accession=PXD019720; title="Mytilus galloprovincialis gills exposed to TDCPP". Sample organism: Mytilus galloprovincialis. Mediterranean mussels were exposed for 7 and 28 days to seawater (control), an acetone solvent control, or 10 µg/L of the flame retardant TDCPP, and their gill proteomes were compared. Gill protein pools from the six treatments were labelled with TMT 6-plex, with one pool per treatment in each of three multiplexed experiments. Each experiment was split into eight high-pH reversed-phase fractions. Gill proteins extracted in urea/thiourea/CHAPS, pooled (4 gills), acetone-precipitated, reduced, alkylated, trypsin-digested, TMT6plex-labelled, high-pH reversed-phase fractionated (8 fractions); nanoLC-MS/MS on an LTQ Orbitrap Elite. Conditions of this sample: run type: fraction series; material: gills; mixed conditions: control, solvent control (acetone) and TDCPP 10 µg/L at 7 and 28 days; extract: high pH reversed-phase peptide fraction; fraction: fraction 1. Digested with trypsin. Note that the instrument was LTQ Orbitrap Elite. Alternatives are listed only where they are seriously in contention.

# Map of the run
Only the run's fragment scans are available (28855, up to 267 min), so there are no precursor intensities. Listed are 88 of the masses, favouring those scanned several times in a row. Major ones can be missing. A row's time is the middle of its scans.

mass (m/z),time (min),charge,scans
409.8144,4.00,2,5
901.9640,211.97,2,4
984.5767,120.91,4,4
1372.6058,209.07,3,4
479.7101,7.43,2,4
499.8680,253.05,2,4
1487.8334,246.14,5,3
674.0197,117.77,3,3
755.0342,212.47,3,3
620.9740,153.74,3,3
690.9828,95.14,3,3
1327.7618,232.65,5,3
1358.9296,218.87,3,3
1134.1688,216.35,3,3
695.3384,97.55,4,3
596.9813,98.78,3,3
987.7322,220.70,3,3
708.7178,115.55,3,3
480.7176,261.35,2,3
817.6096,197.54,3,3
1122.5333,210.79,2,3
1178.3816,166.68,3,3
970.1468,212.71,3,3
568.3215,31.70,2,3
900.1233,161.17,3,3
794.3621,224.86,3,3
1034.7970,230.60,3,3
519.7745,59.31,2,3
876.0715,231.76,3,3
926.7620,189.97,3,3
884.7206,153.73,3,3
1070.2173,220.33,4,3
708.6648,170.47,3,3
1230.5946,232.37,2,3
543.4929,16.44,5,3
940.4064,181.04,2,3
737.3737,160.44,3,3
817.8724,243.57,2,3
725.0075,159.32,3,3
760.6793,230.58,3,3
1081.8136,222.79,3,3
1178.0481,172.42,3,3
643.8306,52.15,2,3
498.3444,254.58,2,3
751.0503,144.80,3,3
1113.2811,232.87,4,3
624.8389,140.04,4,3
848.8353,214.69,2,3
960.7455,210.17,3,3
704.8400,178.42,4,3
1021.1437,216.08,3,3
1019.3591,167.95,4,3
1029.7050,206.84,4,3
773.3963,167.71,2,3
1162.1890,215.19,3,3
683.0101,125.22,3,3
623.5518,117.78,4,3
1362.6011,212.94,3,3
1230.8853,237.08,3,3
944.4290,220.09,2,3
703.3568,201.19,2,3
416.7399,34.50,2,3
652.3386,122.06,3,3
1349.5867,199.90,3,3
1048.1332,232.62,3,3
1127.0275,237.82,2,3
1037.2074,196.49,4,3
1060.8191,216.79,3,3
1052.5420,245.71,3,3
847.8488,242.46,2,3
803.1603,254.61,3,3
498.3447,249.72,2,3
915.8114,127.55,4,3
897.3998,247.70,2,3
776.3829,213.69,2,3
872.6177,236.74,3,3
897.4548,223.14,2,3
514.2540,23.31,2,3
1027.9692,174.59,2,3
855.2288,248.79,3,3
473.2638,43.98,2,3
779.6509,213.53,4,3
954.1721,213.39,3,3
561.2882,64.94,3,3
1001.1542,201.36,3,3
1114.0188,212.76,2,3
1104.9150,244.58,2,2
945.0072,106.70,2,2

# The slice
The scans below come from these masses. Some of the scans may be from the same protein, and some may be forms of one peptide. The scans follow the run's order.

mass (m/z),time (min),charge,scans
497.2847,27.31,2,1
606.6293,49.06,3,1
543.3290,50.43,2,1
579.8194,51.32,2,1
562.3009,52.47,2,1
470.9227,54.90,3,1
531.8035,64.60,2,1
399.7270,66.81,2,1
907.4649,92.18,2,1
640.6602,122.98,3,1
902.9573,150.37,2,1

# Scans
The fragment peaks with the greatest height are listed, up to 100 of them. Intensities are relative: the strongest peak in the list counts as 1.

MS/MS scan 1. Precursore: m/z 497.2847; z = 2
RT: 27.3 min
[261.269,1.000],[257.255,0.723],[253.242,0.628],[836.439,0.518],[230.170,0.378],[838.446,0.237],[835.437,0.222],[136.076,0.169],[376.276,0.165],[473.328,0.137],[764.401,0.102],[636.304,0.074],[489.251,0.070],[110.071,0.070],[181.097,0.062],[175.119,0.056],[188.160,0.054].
Peaks accounted for: nothing assigned
Top hit: unidentified

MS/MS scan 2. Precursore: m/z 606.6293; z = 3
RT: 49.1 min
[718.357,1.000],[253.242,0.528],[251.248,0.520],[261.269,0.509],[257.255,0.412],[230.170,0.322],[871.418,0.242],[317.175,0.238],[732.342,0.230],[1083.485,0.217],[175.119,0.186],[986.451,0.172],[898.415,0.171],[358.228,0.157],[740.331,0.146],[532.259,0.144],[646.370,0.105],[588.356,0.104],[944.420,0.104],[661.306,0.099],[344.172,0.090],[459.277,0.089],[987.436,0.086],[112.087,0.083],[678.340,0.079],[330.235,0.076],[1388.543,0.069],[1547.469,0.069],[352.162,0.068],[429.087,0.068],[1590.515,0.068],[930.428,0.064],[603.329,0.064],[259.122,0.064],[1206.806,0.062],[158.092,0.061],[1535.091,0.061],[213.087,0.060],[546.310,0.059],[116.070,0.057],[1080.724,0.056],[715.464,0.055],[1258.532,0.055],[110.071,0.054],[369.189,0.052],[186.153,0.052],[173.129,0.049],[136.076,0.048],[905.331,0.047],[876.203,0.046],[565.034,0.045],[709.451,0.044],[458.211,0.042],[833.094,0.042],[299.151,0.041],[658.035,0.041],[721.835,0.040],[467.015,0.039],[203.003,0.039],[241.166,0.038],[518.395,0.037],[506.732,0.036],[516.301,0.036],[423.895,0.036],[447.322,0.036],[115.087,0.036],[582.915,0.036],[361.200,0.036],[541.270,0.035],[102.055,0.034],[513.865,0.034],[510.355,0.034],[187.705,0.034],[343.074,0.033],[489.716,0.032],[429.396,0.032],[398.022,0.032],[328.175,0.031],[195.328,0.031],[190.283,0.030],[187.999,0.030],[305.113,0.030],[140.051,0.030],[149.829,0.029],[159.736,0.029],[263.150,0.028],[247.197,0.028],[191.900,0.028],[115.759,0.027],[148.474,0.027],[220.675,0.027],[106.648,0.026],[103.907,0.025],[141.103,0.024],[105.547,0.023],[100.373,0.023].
Peaks accounted for:
ion	m/z
immonium E	102.055
immonium R-NH3	112.087
y1-NH3	158.092
y1	175.119
tag ion	230.170
a1	330.235
y2-NH3	344.172
b1	358.228
y2	361.200
int(PDR)	369.189
y3-NH3	458.211
b2	459.277
y4	532.259
b3	546.310
b4	603.329
y5	661.306
b5	718.357
y6	732.342
y7-NH3	871.418
b7	930.428
y8-NH3	986.451
y9-NH3	1083.485
Top hit: (tmt)-QTSGDPDRAEGNWR (almost certain)
From: Translation initiation factor 4B (MGAL_10B052296, A0A8B6EXI2)

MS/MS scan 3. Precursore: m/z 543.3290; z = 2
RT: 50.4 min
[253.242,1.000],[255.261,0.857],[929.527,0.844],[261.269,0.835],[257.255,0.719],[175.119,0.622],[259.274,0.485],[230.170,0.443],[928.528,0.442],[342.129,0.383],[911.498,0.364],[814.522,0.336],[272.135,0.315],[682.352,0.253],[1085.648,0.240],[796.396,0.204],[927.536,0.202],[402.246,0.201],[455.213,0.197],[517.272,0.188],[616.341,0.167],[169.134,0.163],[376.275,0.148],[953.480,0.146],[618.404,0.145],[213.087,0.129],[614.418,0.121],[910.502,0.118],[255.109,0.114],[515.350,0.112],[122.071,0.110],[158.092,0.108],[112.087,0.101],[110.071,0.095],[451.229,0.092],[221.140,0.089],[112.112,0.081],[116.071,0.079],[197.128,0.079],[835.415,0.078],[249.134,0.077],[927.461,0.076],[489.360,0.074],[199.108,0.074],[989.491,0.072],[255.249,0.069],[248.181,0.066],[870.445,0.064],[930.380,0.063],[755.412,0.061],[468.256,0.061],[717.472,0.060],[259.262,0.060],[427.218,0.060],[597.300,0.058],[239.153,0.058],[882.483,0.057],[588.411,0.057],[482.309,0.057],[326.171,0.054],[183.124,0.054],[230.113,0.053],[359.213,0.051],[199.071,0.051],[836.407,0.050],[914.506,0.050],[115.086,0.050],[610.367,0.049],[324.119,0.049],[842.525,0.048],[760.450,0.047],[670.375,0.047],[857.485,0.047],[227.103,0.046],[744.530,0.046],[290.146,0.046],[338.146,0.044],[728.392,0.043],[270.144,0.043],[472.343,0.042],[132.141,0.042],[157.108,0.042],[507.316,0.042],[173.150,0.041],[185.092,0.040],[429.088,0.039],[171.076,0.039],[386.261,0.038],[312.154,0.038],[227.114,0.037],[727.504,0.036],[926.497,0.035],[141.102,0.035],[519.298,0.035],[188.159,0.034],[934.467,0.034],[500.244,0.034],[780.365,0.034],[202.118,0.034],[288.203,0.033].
Peaks accounted for:
ion	m/z
immonium R-NH3	112.087
tag ion	230.170
b2-NH3	255.109
b2	272.135
b5-H2O(2+)	290.146
y1	376.275
b4-NH3	451.229
b4	468.256
y2	489.360
b5	597.300
y3	618.404
y4	717.472
y5	814.522
prec	1085.648
Top hit: RDPVELK(tmt) (more likely than not)
From: VWFA domain-containing protein (MGAL_10B003084, A0A8B6ELM7), if the peptide is right

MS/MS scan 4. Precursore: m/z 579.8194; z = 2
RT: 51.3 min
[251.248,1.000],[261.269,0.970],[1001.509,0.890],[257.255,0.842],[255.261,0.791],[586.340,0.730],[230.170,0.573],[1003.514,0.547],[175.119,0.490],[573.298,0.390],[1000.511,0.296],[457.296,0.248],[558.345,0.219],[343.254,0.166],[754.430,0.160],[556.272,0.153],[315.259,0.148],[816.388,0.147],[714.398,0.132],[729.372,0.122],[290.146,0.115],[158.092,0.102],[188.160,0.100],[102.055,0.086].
Peaks accounted for:
ion	m/z
immonium E	102.055
y1-NH3	158.092
y1	175.119
tag ion	230.170
a1	315.259
b1	343.254
b2	457.296
y5-NH3	556.272
a3	558.345
y5	573.298
b3	586.340
b5	754.430
y7	816.388
Top hit: (tmt)-LNEPATER (almost certain)
From: Ankyrin repeat domain-containing protein 45 (MGAL_10B010104, A0A8B6HC94)

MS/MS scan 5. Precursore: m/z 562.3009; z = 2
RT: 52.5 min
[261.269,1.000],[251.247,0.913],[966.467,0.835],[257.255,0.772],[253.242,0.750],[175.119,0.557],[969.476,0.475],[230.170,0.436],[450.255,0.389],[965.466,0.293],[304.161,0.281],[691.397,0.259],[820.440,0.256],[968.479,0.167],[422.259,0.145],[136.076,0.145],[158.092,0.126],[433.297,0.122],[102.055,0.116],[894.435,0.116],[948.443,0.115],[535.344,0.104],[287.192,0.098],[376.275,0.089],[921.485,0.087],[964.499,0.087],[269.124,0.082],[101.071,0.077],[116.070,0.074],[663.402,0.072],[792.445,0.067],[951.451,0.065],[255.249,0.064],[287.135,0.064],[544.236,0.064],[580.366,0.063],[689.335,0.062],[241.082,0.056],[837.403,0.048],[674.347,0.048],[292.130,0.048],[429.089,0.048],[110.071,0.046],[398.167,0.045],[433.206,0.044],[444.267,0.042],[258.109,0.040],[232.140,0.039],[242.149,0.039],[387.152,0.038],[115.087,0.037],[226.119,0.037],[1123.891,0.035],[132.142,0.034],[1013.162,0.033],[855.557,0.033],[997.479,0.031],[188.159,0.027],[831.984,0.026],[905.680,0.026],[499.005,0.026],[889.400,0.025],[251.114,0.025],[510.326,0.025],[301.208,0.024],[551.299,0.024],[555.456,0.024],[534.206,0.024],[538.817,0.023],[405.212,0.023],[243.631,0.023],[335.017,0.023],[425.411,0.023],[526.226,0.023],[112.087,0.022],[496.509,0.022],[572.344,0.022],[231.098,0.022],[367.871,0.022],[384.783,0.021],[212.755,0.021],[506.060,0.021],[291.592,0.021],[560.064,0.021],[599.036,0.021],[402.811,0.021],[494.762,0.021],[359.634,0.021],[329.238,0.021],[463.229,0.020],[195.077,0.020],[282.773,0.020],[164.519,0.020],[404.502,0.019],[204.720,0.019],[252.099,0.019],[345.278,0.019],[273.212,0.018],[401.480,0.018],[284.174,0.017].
Peaks accounted for:
ion	m/z
immonium Q	101.071
immonium E	102.055
immonium R-NH3	112.087
immonium Y	136.076
y1-NH3	158.092
y1	175.119
tag ion	230.170
y2-NH3	287.135
b1	287.192
y2	304.161
int(QEE)	387.152
int(YIQ)	405.212
a2	422.259
y3	433.206
b2	450.255
a3	535.344
y4-NH3	544.236
a4	663.402
y5	674.347
b4	691.397
a5	792.445
b5	820.440
y6	837.403
Top hit: (tmt)-GYIQEER (about even)
From: Myosin regulatory light chain 12 (MGAL_10B019163, A0A8B6GSF4), if the peptide is right

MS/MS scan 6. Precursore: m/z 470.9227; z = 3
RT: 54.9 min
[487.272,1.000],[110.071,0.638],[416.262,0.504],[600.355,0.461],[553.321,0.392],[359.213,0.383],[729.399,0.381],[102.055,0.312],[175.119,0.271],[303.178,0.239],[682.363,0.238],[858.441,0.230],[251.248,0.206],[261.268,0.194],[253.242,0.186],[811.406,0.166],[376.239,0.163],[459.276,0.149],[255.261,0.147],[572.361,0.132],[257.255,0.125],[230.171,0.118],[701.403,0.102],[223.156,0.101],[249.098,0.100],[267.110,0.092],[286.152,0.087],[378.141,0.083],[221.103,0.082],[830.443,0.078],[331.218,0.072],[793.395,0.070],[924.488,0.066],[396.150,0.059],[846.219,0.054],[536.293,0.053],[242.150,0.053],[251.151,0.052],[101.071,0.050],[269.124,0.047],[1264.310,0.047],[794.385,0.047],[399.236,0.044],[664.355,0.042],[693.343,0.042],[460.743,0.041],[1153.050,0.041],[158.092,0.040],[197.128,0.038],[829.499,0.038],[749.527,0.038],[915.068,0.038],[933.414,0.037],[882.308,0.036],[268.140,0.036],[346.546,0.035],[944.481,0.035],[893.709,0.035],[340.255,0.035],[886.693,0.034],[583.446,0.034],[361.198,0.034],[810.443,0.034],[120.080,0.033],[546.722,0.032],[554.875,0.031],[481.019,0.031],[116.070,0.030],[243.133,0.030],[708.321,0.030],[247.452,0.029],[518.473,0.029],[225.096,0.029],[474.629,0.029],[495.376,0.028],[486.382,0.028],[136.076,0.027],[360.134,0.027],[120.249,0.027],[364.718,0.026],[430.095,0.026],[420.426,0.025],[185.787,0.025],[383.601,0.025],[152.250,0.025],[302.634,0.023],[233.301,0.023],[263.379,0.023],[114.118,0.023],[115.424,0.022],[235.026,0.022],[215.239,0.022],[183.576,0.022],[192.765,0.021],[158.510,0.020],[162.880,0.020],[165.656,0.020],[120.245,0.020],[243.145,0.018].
Peaks accounted for:
ion	m/z
immonium Q	101.071
immonium E	102.055
immonium H	110.071
y1-NH3	158.092
y1	175.119
int(HI-CO)	223.156
tag ion	230.171
int(QL)	242.150
int(LE)	243.133
int(EH-H2O)	249.098
int(HI)	251.151
int(EH)	267.110
y2-NH3	286.152
y2	303.178
a1	331.218
b1	359.213
int(EEH-H2O)	378.141
int(EEH)	396.150
y3-NH3	399.236
y3	416.262
a2	459.276
b2	487.272
y4-NH3	536.293
y4	553.321
a3	572.361
b3	600.355
y5-H2O	664.355
y5	682.363
a4	701.403
b4	729.399
y6-H2O	793.395
y6-NH3	794.385
y6	811.406
a5	830.443
b5	858.441
y7	924.488
Top hit: (tmt)-EQLEEHIQR (almost certain)
From: Dynein regulatory complex subunit 4 (MGAL_10B047056, A0A8B6FMQ5)

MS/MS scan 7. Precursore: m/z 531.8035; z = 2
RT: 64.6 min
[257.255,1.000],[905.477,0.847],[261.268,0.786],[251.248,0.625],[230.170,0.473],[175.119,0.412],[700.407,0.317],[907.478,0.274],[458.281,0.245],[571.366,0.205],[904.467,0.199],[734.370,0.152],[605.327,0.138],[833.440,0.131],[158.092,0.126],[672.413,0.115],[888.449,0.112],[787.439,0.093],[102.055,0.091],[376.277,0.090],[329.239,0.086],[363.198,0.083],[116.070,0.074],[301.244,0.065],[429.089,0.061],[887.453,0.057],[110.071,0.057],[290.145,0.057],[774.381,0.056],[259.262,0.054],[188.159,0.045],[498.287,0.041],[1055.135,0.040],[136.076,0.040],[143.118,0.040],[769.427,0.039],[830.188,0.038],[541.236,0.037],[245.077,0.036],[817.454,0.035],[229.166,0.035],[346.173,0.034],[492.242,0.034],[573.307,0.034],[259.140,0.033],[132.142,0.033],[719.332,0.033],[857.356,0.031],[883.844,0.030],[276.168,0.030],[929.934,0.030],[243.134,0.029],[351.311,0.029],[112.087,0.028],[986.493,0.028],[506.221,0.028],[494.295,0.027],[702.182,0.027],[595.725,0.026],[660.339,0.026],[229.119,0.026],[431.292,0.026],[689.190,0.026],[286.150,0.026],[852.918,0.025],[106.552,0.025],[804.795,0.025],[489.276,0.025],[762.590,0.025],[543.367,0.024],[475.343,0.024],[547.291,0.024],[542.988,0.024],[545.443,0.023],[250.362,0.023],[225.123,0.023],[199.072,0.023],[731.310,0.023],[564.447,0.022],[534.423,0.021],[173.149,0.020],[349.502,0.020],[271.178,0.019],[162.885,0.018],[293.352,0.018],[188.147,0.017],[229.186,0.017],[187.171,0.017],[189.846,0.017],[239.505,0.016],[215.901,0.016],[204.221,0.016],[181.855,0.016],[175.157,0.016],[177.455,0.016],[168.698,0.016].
Peaks accounted for:
ion	m/z
immonium E	102.055
immonium R-NH3	112.087
y1-NH3	158.092
y1	175.119
tag ion	230.170
y2-NH3	259.140
y2	276.168
a1	301.244
b1	329.239
y3-NH3	346.173
y3	363.198
b2	458.281
y4	492.242
a3	543.367
b3	571.366
y5	605.327
a4	672.413
b4	700.407
y6	734.370
b5-H2O	769.427
b5	787.439
Top hit: (tmt)-VELESTR (almost certain)
From: Chromosome protein segregation atpase-like (AM593_01649, A0A409V7G7)
Another precursor seems to contribute: (tmt)-IDDSNIR, 2+, precursor 531.29. Ions: y4 489.276, b3 573.307, b4 660.339, y6 719.332, b5 774.381

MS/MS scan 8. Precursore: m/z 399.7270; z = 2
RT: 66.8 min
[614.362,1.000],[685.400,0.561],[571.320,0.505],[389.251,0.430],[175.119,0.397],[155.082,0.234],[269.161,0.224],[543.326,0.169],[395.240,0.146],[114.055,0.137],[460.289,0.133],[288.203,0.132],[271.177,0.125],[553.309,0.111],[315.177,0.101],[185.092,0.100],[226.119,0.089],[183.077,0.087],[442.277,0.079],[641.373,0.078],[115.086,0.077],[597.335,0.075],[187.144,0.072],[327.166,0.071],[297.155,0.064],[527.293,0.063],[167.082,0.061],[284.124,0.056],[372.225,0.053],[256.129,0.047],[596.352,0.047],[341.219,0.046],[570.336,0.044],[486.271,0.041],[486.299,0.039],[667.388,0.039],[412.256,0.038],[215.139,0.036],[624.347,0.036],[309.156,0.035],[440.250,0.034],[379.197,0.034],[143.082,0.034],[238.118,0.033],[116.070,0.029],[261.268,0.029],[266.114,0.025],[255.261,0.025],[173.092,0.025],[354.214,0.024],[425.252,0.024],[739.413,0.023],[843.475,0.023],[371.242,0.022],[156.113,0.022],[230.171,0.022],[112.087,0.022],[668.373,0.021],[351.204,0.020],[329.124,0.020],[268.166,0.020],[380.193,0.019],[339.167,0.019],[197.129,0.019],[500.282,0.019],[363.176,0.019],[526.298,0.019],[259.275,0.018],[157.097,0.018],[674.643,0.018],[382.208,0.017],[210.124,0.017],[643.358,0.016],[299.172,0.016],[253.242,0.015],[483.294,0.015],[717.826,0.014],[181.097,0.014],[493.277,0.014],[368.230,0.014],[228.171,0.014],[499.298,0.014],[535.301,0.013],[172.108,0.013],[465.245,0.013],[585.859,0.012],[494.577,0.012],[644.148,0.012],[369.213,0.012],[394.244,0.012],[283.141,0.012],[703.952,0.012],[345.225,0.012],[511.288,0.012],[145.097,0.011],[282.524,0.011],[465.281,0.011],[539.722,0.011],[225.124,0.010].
Peaks accounted for:
ion	m/z
immonium R-NH3	112.087
a2	157.097
b2-H2O	167.082
y1	175.119
b2	185.092
b3-H2O	238.118
b3	256.129
y6-NH3(2+)	299.172
b4-H2O	309.156
b4	327.166
y3-NH3	368.230
int(ASLP)	369.213
int(PAASL)	440.250
y5-NH3	526.298
y5	543.326
y6-H2O	596.352
y6-NH3	597.335
y6	614.362
Top hit: SPAASLPR (more likely than not); else SPAASPLR (less likely)
From: Histone-lysine N-methyltransferase MLL5 (MGAL_10B061827, A0A8B6EPR7), if the peptide is right

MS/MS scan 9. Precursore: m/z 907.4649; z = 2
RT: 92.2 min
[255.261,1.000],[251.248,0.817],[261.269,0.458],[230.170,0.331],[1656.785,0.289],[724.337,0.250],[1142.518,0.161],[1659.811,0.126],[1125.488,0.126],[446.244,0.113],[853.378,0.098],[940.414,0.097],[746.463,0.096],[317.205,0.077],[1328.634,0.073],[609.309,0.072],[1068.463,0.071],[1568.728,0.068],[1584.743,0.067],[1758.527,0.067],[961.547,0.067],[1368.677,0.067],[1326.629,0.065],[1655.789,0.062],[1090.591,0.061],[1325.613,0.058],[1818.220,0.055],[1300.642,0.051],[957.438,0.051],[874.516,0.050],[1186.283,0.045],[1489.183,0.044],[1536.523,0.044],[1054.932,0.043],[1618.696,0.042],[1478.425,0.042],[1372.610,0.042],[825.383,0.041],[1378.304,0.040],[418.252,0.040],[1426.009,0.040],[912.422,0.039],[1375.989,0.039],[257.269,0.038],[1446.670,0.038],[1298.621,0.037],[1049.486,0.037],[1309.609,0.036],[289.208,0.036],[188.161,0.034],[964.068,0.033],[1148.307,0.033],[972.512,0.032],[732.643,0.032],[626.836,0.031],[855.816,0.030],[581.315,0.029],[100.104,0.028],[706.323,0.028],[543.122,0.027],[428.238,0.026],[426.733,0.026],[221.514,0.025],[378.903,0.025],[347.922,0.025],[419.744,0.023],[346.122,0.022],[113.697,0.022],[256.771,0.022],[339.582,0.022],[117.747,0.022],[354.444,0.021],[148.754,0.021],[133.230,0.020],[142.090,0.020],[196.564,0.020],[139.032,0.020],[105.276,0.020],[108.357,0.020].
Peaks accounted for:
ion	m/z
tag ion	230.170
a1	289.208
b1	317.205
a2	418.252
b2-H2O	428.238
b2	446.244
a3	581.315
b3	609.309
b4-H2O	706.323
b4	724.337
y5	746.463
a5	825.383
b5	853.378
y6	874.516
b6	940.414
y7	961.547
b7	1068.463
y8	1090.591
b8	1125.488
y10	1368.677
Top hit: (tmt)-SEYDESQGK(tmt)LEA (almost certain)
From: Uncharacterized protein (MGAL_10B024340, A0A8B6GCS6)

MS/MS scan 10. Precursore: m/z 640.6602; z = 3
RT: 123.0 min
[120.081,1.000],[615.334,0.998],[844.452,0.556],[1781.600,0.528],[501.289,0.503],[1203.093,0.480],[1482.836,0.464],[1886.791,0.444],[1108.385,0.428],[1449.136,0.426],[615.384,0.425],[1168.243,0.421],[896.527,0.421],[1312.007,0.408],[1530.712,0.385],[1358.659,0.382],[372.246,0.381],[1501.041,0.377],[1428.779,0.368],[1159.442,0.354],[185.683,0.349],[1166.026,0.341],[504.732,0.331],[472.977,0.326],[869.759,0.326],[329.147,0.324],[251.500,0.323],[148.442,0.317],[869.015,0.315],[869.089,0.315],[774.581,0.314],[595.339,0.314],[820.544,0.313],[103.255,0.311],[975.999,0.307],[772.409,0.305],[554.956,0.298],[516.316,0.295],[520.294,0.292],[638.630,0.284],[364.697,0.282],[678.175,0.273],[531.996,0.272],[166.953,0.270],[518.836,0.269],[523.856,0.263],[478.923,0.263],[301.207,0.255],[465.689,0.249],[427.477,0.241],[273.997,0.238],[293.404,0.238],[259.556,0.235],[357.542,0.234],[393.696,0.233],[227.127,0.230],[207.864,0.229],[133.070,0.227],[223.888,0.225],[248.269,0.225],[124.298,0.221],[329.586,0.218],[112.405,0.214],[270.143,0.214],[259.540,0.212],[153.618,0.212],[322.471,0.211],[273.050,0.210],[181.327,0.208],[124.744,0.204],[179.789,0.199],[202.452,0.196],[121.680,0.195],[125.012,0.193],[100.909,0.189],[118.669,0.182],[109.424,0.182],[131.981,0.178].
Peaks accounted for:
ion	m/z
immonium F	120.081
b1	301.207
b2	372.246
b3	501.289
y4	516.316
b4	615.334
y5	615.384
y7	844.452
y13-H2O	1530.712
Top hit: (tmt)-AAENFNAENDVEVLR (almost certain)
From: Annexin (MGAL_10B048093, A0A8B6F861)

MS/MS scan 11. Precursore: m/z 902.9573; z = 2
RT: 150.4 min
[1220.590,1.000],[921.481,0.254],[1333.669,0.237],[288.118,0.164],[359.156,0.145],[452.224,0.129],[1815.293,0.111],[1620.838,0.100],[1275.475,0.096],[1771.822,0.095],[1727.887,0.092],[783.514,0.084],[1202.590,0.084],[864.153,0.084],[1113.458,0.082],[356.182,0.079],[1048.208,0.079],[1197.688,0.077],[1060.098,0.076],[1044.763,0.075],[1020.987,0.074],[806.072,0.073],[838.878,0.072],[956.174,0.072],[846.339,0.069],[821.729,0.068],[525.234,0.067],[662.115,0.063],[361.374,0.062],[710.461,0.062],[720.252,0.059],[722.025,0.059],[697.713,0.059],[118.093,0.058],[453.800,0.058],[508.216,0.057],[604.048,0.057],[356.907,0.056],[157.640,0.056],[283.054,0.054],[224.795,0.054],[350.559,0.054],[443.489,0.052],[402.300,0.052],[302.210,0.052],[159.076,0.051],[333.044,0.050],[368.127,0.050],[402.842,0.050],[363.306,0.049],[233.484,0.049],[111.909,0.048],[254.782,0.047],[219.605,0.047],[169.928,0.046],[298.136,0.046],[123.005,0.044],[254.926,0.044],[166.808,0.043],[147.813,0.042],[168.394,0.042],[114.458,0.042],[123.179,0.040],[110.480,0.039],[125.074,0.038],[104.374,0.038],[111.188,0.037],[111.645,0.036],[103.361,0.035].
Peaks accounted for:
ion	m/z
b2	159.076
b3	288.118
b4	359.156
y3	452.224
y8	921.481
y11	1220.590
y12	1333.669
Top hit: TGEALIPSDAGILDNYR (highly likely)
From: T-complex protein 1 subunit zeta (MGAL_10B007667, A0A8B6F9J1)

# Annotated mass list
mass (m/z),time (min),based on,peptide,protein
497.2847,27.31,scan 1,not assigned,-
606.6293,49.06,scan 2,(tmt)-QTSGDPDRAEGNWR,Translation initiation factor 4B (A0A8B6EXI2)
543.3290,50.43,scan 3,RDPVELK(tmt) (uncertain),"VWFA domain-containing protein (A0A8B6ELM7), if the peptide is right"
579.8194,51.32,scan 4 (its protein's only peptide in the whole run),(tmt)-LNEPATER,Ankyrin repeat domain-containing protein 45 (A0A8B6HC94) (rests on one peptide)
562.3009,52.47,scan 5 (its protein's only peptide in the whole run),(tmt)-GYIQEER (only a guess),"Myosin regulatory light chain 12 (A0A8B6GSF4), if the peptide is right (rests on one peptide)"
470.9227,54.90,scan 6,(tmt)-EQLEEHIQR,Dynein regulatory complex subunit 4 (A0A8B6FMQ5)
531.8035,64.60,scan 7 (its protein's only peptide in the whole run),(tmt)-VELESTR,Chromosome protein segregation atpase-like (A0A409V7G7) (rests on one peptide)
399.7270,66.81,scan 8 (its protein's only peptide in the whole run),SPAASLPR (uncertain),"Histone-lysine N-methyltransferase MLL5 (A0A8B6EPR7), if the peptide is right (rests on one peptide)"
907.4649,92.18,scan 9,(tmt)-SEYDESQGK(tmt)LEA,Uncharacterized protein (A0A8B6GCS6)
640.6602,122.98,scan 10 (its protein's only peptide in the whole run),(tmt)-AAENFNAENDVEVLR,Annexin (A0A8B6F861) (rests on one peptide)
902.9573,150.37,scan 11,TGEALIPSDAGILDNYR,T-complex protein 1 subunit zeta (A0A8B6F9J1)